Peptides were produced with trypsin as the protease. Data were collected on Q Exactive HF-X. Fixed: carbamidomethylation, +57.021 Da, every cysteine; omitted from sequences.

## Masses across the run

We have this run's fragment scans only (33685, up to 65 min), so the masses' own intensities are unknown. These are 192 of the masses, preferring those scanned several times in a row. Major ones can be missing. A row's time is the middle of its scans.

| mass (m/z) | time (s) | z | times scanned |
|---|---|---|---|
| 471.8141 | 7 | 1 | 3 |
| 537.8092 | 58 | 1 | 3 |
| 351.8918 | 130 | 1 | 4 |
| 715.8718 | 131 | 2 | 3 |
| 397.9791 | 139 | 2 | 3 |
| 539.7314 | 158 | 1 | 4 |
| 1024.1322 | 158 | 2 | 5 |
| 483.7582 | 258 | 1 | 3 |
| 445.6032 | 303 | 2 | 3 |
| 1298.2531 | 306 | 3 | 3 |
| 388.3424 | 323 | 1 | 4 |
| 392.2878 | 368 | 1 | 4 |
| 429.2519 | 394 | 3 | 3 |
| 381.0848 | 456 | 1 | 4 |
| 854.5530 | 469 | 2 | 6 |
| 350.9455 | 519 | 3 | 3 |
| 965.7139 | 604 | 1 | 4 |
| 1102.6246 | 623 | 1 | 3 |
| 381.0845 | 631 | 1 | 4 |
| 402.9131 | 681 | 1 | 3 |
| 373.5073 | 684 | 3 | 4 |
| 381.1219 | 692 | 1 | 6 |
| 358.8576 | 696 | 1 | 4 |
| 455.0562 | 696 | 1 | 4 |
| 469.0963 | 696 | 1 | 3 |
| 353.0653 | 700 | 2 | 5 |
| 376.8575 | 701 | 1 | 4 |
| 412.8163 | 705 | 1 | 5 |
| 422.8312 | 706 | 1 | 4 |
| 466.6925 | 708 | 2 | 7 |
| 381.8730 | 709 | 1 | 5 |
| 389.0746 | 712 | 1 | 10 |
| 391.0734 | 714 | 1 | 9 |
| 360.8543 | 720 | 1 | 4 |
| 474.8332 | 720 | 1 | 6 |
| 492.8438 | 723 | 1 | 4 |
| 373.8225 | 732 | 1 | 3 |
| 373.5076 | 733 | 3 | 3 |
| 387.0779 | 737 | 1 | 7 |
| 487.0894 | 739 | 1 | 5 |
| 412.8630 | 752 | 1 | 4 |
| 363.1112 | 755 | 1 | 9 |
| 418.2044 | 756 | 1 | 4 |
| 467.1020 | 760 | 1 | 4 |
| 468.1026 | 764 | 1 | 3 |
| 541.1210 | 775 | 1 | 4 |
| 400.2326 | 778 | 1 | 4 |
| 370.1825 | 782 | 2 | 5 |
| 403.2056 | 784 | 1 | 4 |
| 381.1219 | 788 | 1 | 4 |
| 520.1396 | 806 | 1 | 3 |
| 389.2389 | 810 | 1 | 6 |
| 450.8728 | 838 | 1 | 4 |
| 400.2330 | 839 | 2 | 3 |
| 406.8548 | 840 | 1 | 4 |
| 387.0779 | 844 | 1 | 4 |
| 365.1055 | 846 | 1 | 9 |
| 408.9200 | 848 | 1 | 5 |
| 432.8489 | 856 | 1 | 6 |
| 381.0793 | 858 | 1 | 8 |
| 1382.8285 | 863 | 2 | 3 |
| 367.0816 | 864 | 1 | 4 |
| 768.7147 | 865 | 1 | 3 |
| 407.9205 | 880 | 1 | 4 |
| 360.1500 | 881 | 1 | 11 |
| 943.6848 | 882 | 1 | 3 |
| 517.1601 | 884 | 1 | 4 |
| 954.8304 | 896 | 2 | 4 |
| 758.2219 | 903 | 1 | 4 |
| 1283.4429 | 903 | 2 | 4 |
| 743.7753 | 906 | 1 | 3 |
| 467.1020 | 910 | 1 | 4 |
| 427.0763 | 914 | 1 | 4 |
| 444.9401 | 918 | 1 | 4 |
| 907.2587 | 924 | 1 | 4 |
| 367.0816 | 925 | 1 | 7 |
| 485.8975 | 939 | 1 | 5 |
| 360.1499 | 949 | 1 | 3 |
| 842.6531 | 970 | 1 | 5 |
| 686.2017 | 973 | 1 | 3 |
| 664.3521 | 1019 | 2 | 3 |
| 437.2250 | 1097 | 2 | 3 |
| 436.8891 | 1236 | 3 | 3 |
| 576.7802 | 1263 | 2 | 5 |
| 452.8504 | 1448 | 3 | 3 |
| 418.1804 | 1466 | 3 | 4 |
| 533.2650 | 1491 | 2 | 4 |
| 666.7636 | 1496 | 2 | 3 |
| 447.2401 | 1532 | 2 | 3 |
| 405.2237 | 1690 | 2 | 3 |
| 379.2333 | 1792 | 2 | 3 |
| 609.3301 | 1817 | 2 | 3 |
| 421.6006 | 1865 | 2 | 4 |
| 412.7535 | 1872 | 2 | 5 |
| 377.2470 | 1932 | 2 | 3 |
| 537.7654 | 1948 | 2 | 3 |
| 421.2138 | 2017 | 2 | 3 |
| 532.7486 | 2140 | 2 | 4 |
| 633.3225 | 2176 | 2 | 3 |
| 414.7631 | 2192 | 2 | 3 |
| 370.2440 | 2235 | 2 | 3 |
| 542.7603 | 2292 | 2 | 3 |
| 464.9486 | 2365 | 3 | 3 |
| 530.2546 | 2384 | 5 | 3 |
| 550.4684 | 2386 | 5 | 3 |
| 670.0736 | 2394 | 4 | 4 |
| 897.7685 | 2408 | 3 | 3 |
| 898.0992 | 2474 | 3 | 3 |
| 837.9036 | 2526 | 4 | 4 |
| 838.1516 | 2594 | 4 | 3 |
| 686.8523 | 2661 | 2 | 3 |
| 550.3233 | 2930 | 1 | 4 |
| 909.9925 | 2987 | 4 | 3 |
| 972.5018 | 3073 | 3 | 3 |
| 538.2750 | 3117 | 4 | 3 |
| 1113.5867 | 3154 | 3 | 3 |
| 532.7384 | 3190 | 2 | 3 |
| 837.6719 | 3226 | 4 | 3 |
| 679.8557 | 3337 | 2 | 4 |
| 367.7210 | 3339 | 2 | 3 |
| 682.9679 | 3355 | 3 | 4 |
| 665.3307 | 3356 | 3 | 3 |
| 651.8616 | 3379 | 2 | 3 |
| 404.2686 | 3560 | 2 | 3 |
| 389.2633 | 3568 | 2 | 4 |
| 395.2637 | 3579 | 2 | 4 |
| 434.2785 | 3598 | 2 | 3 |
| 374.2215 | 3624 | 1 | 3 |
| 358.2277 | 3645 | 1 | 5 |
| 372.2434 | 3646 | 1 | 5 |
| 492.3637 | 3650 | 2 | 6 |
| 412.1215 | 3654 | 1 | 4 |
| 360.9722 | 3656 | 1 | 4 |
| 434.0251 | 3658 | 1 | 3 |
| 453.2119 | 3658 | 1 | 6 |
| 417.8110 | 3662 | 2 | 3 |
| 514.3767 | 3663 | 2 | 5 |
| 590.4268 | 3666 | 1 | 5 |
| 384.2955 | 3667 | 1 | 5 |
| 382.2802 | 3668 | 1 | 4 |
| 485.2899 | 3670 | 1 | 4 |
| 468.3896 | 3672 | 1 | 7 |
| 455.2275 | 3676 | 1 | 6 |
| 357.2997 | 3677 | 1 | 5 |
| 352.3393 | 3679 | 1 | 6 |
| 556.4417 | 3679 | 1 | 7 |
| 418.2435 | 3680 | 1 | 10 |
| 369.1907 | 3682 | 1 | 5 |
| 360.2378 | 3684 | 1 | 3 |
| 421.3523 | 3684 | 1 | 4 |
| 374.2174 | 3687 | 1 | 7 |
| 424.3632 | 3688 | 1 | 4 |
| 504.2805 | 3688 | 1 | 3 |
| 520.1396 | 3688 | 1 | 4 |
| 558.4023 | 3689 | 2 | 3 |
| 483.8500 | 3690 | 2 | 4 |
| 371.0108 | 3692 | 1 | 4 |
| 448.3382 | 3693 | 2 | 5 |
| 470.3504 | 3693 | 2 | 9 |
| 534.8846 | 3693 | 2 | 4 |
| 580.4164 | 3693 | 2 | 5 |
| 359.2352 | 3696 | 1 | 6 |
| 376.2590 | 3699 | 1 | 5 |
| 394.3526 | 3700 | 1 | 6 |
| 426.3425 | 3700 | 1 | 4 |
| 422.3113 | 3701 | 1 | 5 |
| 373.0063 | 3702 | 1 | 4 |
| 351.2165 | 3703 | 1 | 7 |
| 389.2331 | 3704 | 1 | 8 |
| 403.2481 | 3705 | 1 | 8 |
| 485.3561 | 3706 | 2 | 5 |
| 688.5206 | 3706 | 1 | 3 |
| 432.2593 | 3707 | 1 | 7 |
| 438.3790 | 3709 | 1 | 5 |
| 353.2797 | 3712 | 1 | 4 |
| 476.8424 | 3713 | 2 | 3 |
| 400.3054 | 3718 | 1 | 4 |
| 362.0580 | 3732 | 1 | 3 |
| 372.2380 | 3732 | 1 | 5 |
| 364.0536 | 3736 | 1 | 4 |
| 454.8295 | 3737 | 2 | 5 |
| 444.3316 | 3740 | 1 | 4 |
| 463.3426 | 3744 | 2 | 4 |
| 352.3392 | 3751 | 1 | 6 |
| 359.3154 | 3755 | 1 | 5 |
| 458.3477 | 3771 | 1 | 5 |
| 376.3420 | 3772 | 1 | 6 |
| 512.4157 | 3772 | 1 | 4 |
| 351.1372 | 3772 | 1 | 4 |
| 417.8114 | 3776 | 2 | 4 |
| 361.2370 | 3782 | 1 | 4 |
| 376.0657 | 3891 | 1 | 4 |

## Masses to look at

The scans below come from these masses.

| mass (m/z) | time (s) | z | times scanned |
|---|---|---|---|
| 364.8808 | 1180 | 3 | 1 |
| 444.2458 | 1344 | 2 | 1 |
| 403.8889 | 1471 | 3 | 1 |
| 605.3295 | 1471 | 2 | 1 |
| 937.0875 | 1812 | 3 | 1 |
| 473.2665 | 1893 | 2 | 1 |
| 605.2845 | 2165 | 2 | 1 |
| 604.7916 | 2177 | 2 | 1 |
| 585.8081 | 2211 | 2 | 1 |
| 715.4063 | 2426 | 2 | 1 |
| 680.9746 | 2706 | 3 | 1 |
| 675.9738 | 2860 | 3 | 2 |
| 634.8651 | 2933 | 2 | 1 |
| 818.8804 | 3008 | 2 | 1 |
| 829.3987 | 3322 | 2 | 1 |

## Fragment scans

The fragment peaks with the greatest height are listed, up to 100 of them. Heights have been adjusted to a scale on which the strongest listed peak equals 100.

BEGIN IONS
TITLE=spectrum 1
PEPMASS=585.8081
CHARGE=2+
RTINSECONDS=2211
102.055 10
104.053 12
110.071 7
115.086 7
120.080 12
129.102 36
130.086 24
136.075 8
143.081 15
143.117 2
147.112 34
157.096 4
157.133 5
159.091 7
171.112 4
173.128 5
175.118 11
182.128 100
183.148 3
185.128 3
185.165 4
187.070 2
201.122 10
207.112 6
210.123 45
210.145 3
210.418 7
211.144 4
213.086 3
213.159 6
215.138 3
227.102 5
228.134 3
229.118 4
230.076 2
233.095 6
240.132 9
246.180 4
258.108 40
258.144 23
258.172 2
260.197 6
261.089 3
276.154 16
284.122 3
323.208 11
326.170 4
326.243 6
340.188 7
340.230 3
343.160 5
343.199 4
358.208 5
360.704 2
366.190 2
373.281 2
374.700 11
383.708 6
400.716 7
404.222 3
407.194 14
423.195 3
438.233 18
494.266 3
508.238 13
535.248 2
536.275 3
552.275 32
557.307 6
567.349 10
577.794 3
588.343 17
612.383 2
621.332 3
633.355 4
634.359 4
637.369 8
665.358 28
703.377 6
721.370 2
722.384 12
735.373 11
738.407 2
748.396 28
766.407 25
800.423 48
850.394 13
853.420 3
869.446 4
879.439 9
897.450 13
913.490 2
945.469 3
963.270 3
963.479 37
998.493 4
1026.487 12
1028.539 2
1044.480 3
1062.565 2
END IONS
Peaks accounted for: [(115.086, "a2+"), (143.081, "b2+"), (175.118, "y1+"), (258.108, "b3+"), (400.716, "y7++"), (404.222, "y3+"), (588.343, "y5+"), (703.377, "y6+"), (800.423, "y7+"), (1028.539, "y9+")]
Suggested sequence: AADLPDALTQR (secure)

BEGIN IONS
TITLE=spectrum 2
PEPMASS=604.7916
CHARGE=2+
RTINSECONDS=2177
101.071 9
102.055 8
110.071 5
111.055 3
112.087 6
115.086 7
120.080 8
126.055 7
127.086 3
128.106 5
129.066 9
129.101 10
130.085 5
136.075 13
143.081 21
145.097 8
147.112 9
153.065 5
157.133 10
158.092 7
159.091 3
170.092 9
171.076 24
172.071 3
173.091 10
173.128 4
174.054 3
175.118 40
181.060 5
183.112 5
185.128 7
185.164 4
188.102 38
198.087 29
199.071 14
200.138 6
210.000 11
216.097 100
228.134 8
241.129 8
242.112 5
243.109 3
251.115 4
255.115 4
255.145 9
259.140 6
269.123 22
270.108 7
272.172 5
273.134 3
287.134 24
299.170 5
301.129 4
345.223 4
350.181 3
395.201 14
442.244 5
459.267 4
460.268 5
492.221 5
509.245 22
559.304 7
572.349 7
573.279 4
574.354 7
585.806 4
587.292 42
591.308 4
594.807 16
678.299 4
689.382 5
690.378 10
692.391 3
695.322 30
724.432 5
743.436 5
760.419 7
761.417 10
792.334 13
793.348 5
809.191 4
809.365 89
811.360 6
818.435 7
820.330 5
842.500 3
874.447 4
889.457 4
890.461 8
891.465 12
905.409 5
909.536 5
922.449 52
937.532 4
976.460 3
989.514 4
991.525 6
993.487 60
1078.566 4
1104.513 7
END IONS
Peaks accounted for: [(112.087, "Imm-R-NH3"), (136.075, "Imm-Y"), (145.097, "int. TA-CO"), (157.133, "int. AI-CO"), (158.092, "y1-NH3+"), (159.091, "Imm-W"), (172.071, "int. NG"), (173.091, "int. TA"), (175.118, "y1+"), (185.128, "int. AI"), (188.102, "a2+"), (198.087, "b2-H2O+"), (199.071, "b2-NH3+"), (200.138, "int. IN-CO"), (216.097, "b2+"), (228.134, "int. IN"), (259.140, "a3+"), (269.123, "b3-H2O+"), (270.108, "b3-NH3+"), (273.134, "int. NW-CO"), (287.134, "b3+"), (299.170, "int. AIN"), (301.129, "int. NW"), (395.201, "y3+"), (492.221, "y4-NH3+"), (509.245, "y4+"), (678.299, "y5-NH3+"), (695.322, "y5+"), (792.334, "y6-NH3+"), (809.365, "y6+"), (922.449, "y7+"), (976.460, "y8-NH3+"), (993.487, "y8+")]
Suggested sequence: NTAINWNGYR (secure)

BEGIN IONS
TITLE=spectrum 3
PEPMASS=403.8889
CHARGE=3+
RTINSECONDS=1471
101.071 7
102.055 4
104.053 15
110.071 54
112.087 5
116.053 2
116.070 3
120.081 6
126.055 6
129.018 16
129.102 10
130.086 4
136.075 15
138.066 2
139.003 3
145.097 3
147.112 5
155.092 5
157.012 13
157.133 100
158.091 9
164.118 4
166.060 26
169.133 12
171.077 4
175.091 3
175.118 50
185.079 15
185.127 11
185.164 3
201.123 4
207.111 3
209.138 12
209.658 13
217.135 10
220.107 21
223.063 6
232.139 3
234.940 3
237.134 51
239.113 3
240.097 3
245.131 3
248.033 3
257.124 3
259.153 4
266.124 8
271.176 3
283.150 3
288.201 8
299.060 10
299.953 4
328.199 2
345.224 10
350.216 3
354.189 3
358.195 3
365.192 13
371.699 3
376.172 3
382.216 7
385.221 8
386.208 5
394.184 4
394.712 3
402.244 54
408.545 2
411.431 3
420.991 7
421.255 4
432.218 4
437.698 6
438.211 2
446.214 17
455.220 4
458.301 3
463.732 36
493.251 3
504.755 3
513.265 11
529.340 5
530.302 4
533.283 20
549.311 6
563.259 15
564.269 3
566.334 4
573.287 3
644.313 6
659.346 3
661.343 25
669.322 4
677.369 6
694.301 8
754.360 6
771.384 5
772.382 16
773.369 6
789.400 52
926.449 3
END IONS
Peaks accounted for: [(101.071, "Imm-Q"), (104.053, "Imm-M"), (110.071, "Imm-H"), (112.087, "Imm-R-NH3"), (157.133, "a2+"), (158.091, "y1-NH3+"), (175.118, "y1+"), (185.127, "b2+"), (209.138, "int. VH-CO"), (237.134, "int. VH"), (257.124, "int. QQ"), (266.124, "int. HQ"), (271.176, "y2-NH3+"), (288.201, "y2+"), (328.199, "y3-NH3+"), (345.224, "y3+"), (350.216, "int. IVH"), (365.192, "int. VHQ"), (385.221, "y4-NH3+"), (394.184, "int. HQQ"), (402.244, "y4+"), (421.255, "b4+"), (455.220, "y8-NH3++"), (463.732, "y8++"), (493.251, "int. VHQQ"), (504.755, "y9-NH3++"), (513.265, "y9++"), (533.283, "y5+"), (549.311, "b5+"), (644.313, "y6-NH3+"), (661.343, "y6+"), (677.369, "b6+"), (789.400, "y7+"), (926.449, "y8+")]
Suggested sequence: AIVHQQMGGLR (secure)

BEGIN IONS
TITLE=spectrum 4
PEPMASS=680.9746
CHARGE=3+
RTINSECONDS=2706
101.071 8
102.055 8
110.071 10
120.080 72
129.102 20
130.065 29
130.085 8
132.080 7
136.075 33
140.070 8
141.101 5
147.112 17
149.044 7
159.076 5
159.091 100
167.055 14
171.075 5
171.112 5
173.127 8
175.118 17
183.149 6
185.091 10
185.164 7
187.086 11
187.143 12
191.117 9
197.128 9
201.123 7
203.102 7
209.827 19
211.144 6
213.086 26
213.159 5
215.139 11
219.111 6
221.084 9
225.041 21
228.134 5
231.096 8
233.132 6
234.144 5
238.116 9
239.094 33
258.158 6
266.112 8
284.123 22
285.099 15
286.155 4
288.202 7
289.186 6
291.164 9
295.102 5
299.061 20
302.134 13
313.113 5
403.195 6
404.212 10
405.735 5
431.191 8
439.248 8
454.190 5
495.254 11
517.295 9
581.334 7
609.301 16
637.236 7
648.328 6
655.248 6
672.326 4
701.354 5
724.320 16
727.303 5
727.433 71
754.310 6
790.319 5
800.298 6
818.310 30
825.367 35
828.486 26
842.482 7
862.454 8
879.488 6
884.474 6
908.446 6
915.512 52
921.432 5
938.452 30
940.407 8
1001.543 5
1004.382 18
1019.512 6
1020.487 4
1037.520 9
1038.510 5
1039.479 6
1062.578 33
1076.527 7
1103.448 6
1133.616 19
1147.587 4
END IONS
Peaks accounted for: [(110.071, "Imm-H"), (120.080, "Imm-F"), (129.102, "y1-H2O+"), (130.085, "y1-NH3+"), (136.075, "Imm-Y"), (147.112, "y1+"), (159.091, "Imm-W"), (234.144, "y2+"), (285.099, "b2+"), (291.164, "y3+"), (495.254, "y5+"), (609.301, "y6+"), (637.236, "b6-H2O+"), (655.248, "b6+"), (724.320, "y7+"), (754.310, "b7-CH4SO+"), (790.319, "a7+"), (800.298, "b7-H2O+"), (818.310, "b7+"), (825.367, "y8+"), (921.432, "y9-NH3+"), (938.452, "y9+"), (1004.382, "b8+"), (1019.512, "y10-H2O+"), (1020.487, "y10-NH3+"), (1037.520, "y10+"), (1103.448, "b9+")]
Suggested sequence: HM[Oxidation]PDGTYWVLTDNGFGSK (secure)

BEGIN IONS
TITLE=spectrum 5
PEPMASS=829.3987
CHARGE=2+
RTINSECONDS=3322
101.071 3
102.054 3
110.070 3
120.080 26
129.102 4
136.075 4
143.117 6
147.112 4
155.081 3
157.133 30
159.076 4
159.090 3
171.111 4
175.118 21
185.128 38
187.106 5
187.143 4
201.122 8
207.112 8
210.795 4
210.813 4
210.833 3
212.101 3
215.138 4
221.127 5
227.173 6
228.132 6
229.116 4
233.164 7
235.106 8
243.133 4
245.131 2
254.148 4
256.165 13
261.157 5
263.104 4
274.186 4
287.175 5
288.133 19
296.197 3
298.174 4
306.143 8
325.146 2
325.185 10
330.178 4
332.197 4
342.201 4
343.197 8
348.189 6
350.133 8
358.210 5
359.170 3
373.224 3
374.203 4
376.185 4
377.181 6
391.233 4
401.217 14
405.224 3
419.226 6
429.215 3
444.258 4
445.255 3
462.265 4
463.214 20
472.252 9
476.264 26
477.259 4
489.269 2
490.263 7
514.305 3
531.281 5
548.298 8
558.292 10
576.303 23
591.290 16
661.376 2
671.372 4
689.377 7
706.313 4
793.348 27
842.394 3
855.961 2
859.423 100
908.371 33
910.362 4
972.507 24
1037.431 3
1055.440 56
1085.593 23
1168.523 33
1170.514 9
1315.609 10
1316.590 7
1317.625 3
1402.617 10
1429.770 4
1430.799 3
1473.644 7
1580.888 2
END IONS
Peaks accounted for: [(120.080, "Imm-F"), (157.133, "a2+"), (159.076, "int. AS"), (175.118, "y1+"), (185.128, "b2+"), (207.112, "int. SF-CO"), (233.164, "int. FL-CO"), (235.106, "int. SF"), (256.165, "b3+"), (261.157, "int. FL"), (263.104, "int. FD"), (274.186, "y2+"), (288.133, "int. ASF-H2O"), (306.143, "int. ASF"), (325.185, "b4-H2O+"), (330.178, "int. SFL-H2O"), (343.197, "b4+"), (348.189, "int. SFL"), (350.133, "int. FDS"), (376.185, "int. LFD"), (405.224, "y3+"), (419.226, "int. LASF"), (462.265, "a5+"), (463.214, "int. LFDS"), (472.252, "b5-H2O+"), (476.264, "y4+"), (490.263, "b5+"), (591.290, "y5+"), (706.313, "y6+"), (793.348, "y7+"), (908.371, "y8+"), (1037.431, "y9-H2O+"), (1055.440, "y9+"), (1168.523, "y10+"), (1402.617, "y12+")]
Suggested sequence: ALASFLFDSDDAMVR (secure)

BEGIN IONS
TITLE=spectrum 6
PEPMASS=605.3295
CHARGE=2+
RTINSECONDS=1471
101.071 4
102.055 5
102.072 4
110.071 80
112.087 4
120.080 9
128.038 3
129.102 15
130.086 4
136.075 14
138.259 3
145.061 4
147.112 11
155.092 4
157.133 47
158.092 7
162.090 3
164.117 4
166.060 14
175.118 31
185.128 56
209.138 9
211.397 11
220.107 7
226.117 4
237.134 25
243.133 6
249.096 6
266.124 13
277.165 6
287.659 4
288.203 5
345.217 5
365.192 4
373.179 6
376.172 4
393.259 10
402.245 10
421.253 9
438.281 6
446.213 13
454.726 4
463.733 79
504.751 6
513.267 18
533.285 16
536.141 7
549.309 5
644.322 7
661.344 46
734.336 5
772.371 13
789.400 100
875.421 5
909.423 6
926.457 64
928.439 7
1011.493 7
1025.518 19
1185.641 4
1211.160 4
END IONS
Same neutral mass as scan 3, at another charge and at about the same time. Shared peaks include that scan's y2+, y4+, y5+, y6+, y7+, y8+, y8++ and y9++.
Peaks accounted for: [(101.071, "Imm-Q"), (110.071, "Imm-H"), (112.087, "Imm-R-NH3"), (157.133, "a2+"), (158.092, "y1-NH3+"), (175.118, "y1+"), (185.128, "b2+"), (209.138, "int. VH-CO"), (237.134, "int. VH"), (266.124, "int. HQ"), (288.203, "y2+"), (365.192, "int. VHQ"), (393.259, "a4+"), (402.245, "y4+"), (421.253, "b4+"), (463.733, "y8++"), (504.751, "y9-NH3++"), (513.267, "y9++"), (533.285, "y5+"), (549.309, "b5+"), (644.322, "y6-NH3+"), (661.344, "y6+"), (772.371, "y7-NH3+"), (789.400, "y7+"), (909.423, "y8-NH3+"), (926.457, "y8+"), (1025.518, "y9+")]
Suggested sequence: AIVHQQMGGLR (secure)

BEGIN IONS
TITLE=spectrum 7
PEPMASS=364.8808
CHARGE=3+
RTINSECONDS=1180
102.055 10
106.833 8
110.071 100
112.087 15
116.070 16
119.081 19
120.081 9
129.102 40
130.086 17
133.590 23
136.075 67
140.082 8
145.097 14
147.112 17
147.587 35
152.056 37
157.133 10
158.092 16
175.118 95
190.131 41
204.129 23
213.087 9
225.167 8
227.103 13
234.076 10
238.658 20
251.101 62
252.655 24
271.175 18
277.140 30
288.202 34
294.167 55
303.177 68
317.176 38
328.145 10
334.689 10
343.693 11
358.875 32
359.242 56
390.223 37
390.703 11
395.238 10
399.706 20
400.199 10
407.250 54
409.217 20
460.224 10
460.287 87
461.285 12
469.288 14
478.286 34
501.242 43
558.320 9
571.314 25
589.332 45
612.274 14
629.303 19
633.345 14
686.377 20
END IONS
Peaks accounted for: [(102.055, "Imm-E"), (110.071, "Imm-H"), (112.087, "Imm-R-NH3"), (147.587, "b2++"), (158.092, "y1-NH3+"), (175.118, "y1+"), (204.129, "b3++"), (227.103, "int. PE"), (252.655, "b4++"), (271.175, "y2-NH3+"), (277.140, "b2-NH3+"), (288.202, "y2+"), (294.167, "b2+"), (317.176, "b5++"), (334.689, "y6-H2O++"), (343.693, "y6++"), (358.875, "parent-H2O+++"), (359.242, "y3+"), (390.223, "b3-NH3+"), (407.250, "b3+"), (460.287, "y4+"), (478.286, "y8++"), (571.314, "y5-H2O+"), (589.332, "y5+"), (633.345, "b5+"), (686.377, "y6+")]
Suggested sequence: HRIPETALR (secure)

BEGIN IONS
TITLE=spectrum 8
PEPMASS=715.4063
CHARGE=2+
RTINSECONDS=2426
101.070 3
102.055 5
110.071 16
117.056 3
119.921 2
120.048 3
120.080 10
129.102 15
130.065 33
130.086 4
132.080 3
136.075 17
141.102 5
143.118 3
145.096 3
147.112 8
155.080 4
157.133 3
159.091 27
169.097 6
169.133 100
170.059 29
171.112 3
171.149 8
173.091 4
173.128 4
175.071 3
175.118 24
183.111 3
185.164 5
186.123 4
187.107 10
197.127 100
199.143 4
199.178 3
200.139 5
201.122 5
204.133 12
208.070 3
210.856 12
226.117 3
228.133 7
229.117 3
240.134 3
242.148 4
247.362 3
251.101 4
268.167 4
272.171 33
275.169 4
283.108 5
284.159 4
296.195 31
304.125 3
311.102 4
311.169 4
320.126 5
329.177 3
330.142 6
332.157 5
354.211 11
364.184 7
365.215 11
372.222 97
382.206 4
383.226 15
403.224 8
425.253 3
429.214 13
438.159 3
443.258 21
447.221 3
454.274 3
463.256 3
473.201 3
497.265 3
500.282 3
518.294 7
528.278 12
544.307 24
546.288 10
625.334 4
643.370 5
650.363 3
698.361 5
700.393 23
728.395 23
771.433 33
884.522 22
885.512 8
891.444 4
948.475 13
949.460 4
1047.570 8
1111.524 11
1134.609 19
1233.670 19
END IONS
Peaks accounted for: [(129.102, "y1-H2O+"), (130.086, "y1-NH3+"), (136.075, "Imm-Y"), (141.102, "int. AP-CO"), (145.096, "int. TA-CO"), (147.112, "y1+"), (155.080, "int. TA-H2O"), (169.097, "int. AP"), (169.133, "a2+"), (171.149, "int. VV-CO"), (173.091, "int. TA"), (173.128, "int. VT-CO"), (183.111, "int. VT-H2O"), (186.123, "y2-H2O+"), (187.107, "y2-NH3+"), (197.127, "b2+"), (199.143, "int. VV"), (201.122, "int. VT"), (204.133, "y2+"), (226.117, "int. PAG"), (228.133, "int. AGV"), (240.134, "int. APA"), (242.148, "int. IAG"), (251.101, "int. SY"), (275.169, "y3+"), (296.195, "b3+"), (329.177, "int. AGVT"), (354.211, "y4-H2O+"), (364.184, "int. SYI"), (365.215, "b4-H2O+"), (372.222, "y4+"), (383.226, "b4+"), (443.258, "y5+"), (518.294, "a5+"), (528.278, "b5-H2O+"), (544.307, "y6+"), (546.288, "b5+"), (643.370, "y7+"), (700.393, "y8+"), (771.433, "y9+"), (884.522, "y10+"), (1047.570, "y11+"), (1134.609, "y12+"), (1233.670, "y13+")]
Suggested sequence: PVVSYIAGVTAPAGK (secure)

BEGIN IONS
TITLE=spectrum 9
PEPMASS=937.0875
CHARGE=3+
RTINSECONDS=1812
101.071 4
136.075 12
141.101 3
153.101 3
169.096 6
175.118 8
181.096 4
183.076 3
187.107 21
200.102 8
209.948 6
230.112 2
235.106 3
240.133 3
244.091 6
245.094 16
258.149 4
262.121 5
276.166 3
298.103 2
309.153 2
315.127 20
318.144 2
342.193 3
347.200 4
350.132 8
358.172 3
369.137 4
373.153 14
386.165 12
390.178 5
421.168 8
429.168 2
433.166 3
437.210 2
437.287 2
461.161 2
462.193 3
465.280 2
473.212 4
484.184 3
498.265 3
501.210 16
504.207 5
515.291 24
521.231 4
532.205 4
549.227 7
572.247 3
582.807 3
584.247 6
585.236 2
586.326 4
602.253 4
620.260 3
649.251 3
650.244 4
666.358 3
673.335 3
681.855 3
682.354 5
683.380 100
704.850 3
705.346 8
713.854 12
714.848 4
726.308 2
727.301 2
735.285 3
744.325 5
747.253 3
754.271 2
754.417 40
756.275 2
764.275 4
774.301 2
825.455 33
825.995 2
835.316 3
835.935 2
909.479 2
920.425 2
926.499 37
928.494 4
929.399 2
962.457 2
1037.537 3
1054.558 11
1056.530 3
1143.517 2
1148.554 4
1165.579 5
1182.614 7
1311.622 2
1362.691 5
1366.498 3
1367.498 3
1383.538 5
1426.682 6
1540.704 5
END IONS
Peaks accounted for: [(101.071, "Imm-Q"), (136.075, "Imm-Y"), (141.101, "int. AP-CO"), (169.096, "int. AP"), (175.118, "y1+"), (183.076, "b2-NH3+"), (200.102, "b2+"), (230.112, "int. QT"), (235.106, "int. AY"), (240.133, "int. AAP"), (244.091, "int. QD"), (245.094, "int. PM[Oxidation]"), (258.149, "y5++"), (276.166, "y2+"), (298.103, "b3-NH3+"), (315.127, "b3+"), (342.193, "y7++"), (347.200, "y3+"), (350.132, "int. DAY"), (358.172, "a4+"), (369.137, "b4-NH3+"), (373.153, "int. PM[Oxidation]Q"), (386.165, "b4+"), (421.168, "int. DAYA"), (429.168, "int. QDNA"), (498.265, "y5-NH3+"), (501.210, "int. PM[Oxidation]QQ"), (515.291, "y5+"), (521.231, "a5+"), (532.205, "b5-NH3+"), (549.227, "b5+"), (582.807, "y12-H2O++"), (586.326, "y6+"), (602.253, "b6-H2O+"), (620.260, "b6+"), (666.358, "y7-NH3+"), (681.855, "y14-CH4SO++"), (682.354, "y14-CH4SO++ M+1"), (683.380, "y7+"), (704.850, "y14-H2O++"), (705.346, "y14-NH3++"), (713.854, "y14++"), (735.285, "b7+"), (754.417, "y8+"), (774.301, "b8-H2O+"), (825.455, "y9+"), (909.479, "y10-NH3+"), (926.499, "y10+"), (1037.537, "y11-NH3+"), (1054.558, "y11+"), (1165.579, "y12-NH3+"), (1182.614, "y12+"), (1366.498, "b13-NH3+"), (1367.498, "b13-NH3+ M+1"), (1383.538, "b13+")]
Suggested sequence: AQDAYADGYQDNAPM[Oxidation]QQTAAPAPAATR (secure)

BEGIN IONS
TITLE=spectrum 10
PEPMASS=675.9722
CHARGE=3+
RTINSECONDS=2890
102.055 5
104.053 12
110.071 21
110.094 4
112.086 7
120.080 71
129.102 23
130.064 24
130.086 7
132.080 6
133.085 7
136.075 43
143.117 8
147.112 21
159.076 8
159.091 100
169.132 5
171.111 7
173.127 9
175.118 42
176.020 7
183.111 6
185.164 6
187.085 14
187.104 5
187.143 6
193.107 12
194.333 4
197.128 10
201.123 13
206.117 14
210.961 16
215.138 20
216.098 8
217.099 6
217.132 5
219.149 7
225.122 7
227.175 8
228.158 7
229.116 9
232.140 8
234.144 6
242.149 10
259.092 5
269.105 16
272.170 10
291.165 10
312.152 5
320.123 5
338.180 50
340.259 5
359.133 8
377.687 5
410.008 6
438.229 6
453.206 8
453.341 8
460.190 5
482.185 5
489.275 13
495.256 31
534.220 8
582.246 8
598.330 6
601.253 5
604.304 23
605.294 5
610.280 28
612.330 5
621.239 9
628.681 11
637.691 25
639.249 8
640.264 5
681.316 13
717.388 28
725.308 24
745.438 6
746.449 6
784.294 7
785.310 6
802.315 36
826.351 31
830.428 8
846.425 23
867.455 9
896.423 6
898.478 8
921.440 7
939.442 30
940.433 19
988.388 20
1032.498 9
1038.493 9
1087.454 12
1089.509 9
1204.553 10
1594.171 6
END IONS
Relative to scan 4, the neutral mass is about 15.01 Da lighter. The peaks in common include scan 4's y1+, y2+, y3+ and y5+.
Peaks accounted for: [(104.053, "Imm-M"), (110.071, "Imm-H"), (120.080, "Imm-F"), (129.102, "y1-H2O+"), (130.086, "y1-NH3+"), (136.075, "Imm-Y"), (147.112, "y1+"), (159.076, "int. GT"), (159.091, "Imm-W"), (187.143, "int. LT-CO"), (197.128, "int. LT-H2O"), (215.138, "int. LT"), (234.144, "y2+"), (269.105, "b2+"), (291.165, "y3+"), (320.123, "int. N[Deamidated]GF"), (438.229, "y4+"), (495.256, "y5+"), (534.220, "int. PDGTY"), (610.280, "y6+"), (621.239, "b6-H2O+"), (639.249, "b6+"), (725.308, "y7+"), (784.294, "b7-H2O+"), (802.315, "b7+"), (826.351, "y8+"), (921.440, "y9-H2O+"), (939.442, "y9+"), (988.388, "b8+"), (1038.493, "y10+"), (1087.454, "b9+")]
Suggested sequence: HMPDGTYWVLTDN[Deamidated]GFGSK (secure)

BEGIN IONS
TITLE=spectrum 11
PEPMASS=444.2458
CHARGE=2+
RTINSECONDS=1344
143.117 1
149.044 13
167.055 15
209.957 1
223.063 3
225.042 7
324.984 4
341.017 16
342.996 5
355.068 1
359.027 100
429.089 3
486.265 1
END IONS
Peaks accounted for: -
Suggested sequence: IEEQLAGK (uncertain)

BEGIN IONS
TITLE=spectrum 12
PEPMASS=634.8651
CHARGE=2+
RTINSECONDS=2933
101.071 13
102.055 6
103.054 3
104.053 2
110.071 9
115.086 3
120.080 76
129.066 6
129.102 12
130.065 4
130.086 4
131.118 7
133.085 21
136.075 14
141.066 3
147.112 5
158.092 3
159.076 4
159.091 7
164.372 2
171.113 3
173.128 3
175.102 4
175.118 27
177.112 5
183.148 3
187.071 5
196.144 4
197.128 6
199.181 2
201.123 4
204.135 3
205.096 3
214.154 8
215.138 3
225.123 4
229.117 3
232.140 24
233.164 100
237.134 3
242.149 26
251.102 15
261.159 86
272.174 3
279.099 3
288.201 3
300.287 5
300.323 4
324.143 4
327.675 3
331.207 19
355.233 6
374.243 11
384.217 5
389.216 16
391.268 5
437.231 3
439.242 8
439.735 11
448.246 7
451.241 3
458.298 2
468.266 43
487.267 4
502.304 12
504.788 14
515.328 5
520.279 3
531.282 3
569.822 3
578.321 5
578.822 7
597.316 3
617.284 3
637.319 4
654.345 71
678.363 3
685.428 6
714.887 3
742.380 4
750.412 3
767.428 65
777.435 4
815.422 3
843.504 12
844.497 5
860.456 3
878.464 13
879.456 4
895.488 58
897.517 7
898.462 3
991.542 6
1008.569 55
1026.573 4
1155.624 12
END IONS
Peaks accounted for: [(101.071, "Imm-Q"), (110.071, "Imm-H"), (120.080, "Imm-F"), (158.092, "y1-NH3+"), (159.091, "Imm-W"), (175.118, "y1+"), (214.154, "int. LQ-CO"), (232.140, "y2+"), (233.164, "a2+"), (237.134, "int. HV"), (242.149, "int. LQ"), (261.159, "b2+"), (324.143, "int. WH"), (327.675, "y5++"), (331.207, "y3+"), (355.233, "int. LQL"), (374.243, "b3+"), (384.217, "y6++"), (389.216, "int. FLQ"), (437.231, "int. LWH"), (439.735, "y7-NH3++"), (448.246, "y7++"), (451.241, "y4-NH3+"), (468.266, "y4+"), (502.304, "b4+"), (504.788, "y8++"), (578.321, "y9++"), (578.822, "y9++ M+1"), (637.319, "y5-NH3+"), (654.345, "y5+"), (767.428, "y6+"), (878.464, "y7-NH3+"), (895.488, "y7+"), (991.542, "y8-NH3+"), (1008.569, "y8+")]
Suggested sequence: IFLQLWHVGR (secure)

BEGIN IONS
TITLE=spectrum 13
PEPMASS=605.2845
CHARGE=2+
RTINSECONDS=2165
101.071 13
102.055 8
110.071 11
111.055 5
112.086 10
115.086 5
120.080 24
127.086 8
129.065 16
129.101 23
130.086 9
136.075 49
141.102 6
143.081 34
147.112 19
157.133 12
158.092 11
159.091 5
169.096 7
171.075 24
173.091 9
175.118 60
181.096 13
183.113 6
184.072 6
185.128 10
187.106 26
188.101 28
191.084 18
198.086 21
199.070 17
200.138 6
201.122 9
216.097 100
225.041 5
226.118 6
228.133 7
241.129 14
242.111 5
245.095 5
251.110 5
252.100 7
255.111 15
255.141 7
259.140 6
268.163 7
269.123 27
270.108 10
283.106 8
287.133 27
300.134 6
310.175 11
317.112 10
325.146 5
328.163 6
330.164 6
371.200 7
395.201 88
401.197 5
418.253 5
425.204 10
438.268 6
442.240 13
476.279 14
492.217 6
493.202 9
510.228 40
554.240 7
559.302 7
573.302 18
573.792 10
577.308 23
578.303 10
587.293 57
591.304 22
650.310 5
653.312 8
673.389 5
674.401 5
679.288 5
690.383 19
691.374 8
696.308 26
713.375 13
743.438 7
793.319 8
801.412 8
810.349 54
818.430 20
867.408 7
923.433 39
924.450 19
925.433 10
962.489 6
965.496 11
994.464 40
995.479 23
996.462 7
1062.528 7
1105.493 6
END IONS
Compared with scan 2, the neutral mass is about 0.99 Da heavier. Recurring here: scan 2's b2+, b3+, y1+ and y3+. Shifted by that mass: that scan's y4+ to 510.228, y5+ to 696.308, y6+ to 810.349, y7+ to 923.433, y8+ to 994.464.
Peaks accounted for: [(112.086, "Imm-R-NH3"), (136.075, "Imm-Y"), (157.133, "int. AI-CO"), (158.092, "y1-NH3+"), (159.091, "Imm-W"), (173.091, "int. TA"), (175.118, "y1+"), (185.128, "int. AI"), (188.101, "a2+"), (198.086, "b2-H2O+"), (199.070, "b2-NH3+"), (200.138, "int. IN-CO"), (216.097, "b2+"), (228.133, "int. IN"), (259.140, "a3+"), (269.123, "b3-H2O+"), (270.108, "b3-NH3+"), (287.133, "b3+"), (395.201, "y3+"), (492.217, "y4-H2O+"), (493.202, "y4-NH3+"), (510.228, "y4+"), (696.308, "y5+"), (793.319, "y6-NH3+"), (810.349, "y6+"), (923.433, "y7+"), (994.464, "y8+")]
Suggested sequence: NTAINWN[Deamidated]GYR (secure)

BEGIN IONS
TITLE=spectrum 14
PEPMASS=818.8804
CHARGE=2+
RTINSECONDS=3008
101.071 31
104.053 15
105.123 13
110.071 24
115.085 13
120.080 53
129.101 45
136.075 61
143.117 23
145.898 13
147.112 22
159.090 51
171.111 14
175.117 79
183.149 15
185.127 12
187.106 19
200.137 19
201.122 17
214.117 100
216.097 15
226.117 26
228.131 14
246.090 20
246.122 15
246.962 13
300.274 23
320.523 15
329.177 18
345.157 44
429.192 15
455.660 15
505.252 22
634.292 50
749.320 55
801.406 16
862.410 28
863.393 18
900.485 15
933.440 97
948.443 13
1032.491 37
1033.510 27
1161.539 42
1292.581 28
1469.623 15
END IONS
Peaks accounted for: [(104.053, "Imm-M"), (143.117, "int. VA-CO"), (171.111, "int. VA"), (175.117, "y1+"), (185.127, "int. AI"), (214.117, "b2+"), (246.090, "int. NM"), (345.157, "b3+"), (429.192, "int. AIDE"), (505.252, "y4+"), (634.292, "y5+"), (749.320, "y6+"), (862.410, "y7+"), (933.440, "y8+"), (1161.539, "y10+"), (1292.581, "y11+")]
Suggested sequence: VNMMEVAIDEACVR (secure)

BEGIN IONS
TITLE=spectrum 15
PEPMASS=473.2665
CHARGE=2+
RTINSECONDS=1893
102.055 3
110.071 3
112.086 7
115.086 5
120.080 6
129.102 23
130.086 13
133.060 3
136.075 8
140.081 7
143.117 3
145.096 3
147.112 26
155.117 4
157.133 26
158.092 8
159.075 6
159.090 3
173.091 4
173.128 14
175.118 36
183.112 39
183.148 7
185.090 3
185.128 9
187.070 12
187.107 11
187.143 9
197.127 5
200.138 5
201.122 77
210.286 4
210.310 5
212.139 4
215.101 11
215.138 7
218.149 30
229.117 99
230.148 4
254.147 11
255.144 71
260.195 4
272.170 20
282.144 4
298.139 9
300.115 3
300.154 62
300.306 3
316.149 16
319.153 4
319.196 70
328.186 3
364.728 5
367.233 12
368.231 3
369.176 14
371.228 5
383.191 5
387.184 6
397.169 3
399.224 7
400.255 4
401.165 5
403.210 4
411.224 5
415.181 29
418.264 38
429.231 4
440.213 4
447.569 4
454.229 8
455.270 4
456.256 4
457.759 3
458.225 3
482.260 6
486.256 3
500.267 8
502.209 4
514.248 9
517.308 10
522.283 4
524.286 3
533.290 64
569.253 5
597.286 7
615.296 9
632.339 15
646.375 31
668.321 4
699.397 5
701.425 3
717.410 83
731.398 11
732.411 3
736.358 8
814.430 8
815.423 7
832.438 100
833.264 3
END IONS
Peaks accounted for: [(129.102, "y1-H2O+"), (130.086, "y1-NH3+"), (145.096, "int. TA-CO"), (147.112, "y1+"), (157.133, "int. AI-CO"), (159.075, "int. DA-CO"), (173.091, "int. TA"), (185.128, "int. AI"), (187.070, "int. DA"), (187.107, "int. DV-CO"), (200.138, "y2-H2O+"), (201.122, "a2+"), (215.101, "int. DV"), (218.149, "y2+"), (229.117, "b2+"), (282.144, "b3-H2O+"), (298.139, "int. DVT-H2O"), (300.154, "b3+"), (316.149, "int. DVT"), (319.196, "y3+"), (328.186, "int. IDV"), (387.184, "int. DVTA"), (399.224, "int. AIDV"), (400.255, "y4-H2O+"), (415.181, "int. DAID"), (418.264, "y4+"), (429.231, "int. IDVT"), (533.290, "y5+"), (646.375, "y6+"), (699.397, "y7-H2O+"), (717.410, "y7+"), (814.430, "y8-H2O+"), (832.438, "y8+")]
Suggested sequence: IDAIDVTAK (secure)

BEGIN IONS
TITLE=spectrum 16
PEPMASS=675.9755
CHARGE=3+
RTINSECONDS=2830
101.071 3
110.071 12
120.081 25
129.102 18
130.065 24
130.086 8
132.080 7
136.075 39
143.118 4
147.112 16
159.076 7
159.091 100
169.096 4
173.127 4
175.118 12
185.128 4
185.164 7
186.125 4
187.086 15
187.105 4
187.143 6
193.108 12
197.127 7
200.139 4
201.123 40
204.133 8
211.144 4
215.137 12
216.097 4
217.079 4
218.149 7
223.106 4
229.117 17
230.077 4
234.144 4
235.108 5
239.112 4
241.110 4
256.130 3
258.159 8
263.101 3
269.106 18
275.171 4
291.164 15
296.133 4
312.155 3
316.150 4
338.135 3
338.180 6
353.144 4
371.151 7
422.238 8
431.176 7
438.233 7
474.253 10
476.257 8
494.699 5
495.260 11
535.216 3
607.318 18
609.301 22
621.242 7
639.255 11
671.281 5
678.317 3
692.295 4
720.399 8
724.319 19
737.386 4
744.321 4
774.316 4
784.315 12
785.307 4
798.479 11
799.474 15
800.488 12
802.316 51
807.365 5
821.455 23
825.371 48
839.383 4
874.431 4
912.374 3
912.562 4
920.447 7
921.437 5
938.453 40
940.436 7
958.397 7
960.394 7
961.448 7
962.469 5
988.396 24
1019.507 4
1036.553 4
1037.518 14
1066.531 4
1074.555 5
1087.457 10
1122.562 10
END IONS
Peaks accounted for: [(110.071, "Imm-H"), (120.081, "Imm-F"), (129.102, "y1-H2O+"), (130.086, "y1-NH3+"), (136.075, "Imm-Y"), (147.112, "y1+"), (159.076, "int. GT"), (159.091, "Imm-W"), (187.143, "int. LT-CO"), (197.127, "int. LT-H2O"), (215.137, "int. LT"), (217.079, "int. TD"), (230.077, "int. DN"), (234.144, "y2+"), (241.110, "a2+"), (269.106, "b2+"), (291.164, "y3+"), (438.233, "y4+"), (494.699, "b8++"), (495.260, "y5+"), (609.301, "y6+"), (621.242, "b6-H2O+"), (639.255, "b6+"), (724.319, "y7+"), (774.316, "a7+"), (784.315, "b7-H2O+"), (802.316, "b7+"), (807.365, "y8-H2O+"), (825.371, "y8+"), (920.447, "y9-H2O+"), (921.437, "y9-NH3+"), (938.453, "y9+"), (960.394, "a8+"), (988.396, "b8+"), (1019.507, "y10-H2O+"), (1037.518, "y10+"), (1087.457, "b9+")]
Suggested sequence: HMPDGTYWVLTDNGFGSK isolated at M+1 (secure)

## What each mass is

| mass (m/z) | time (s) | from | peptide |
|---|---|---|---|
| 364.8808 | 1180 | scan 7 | HRIPETALR |
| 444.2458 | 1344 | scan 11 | IEEQLAGK (only a guess) |
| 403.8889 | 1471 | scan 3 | AIVHQQMGGLR |
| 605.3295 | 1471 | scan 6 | AIVHQQMGGLR |
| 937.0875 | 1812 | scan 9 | AQDAYADGYQDNAPM[Oxidation]QQTAAPAPAATR |
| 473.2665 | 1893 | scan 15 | IDAIDVTAK |
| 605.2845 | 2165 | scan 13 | NTAINWN[Deamidated]GYR |
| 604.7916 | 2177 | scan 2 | NTAINWNGYR |
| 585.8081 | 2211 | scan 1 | AADLPDALTQR |
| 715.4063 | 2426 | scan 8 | PVVSYIAGVTAPAGK |
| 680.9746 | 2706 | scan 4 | HM[Oxidation]PDGTYWVLTDNGFGSK |
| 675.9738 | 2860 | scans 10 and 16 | HMPDGTYWVLTDNGFGSK isolated at M+1 |
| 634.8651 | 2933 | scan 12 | IFLQLWHVGR |
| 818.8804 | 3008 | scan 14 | VNMMEVAIDEACVR |
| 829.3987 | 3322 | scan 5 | ALASFLFDSDDAMVR |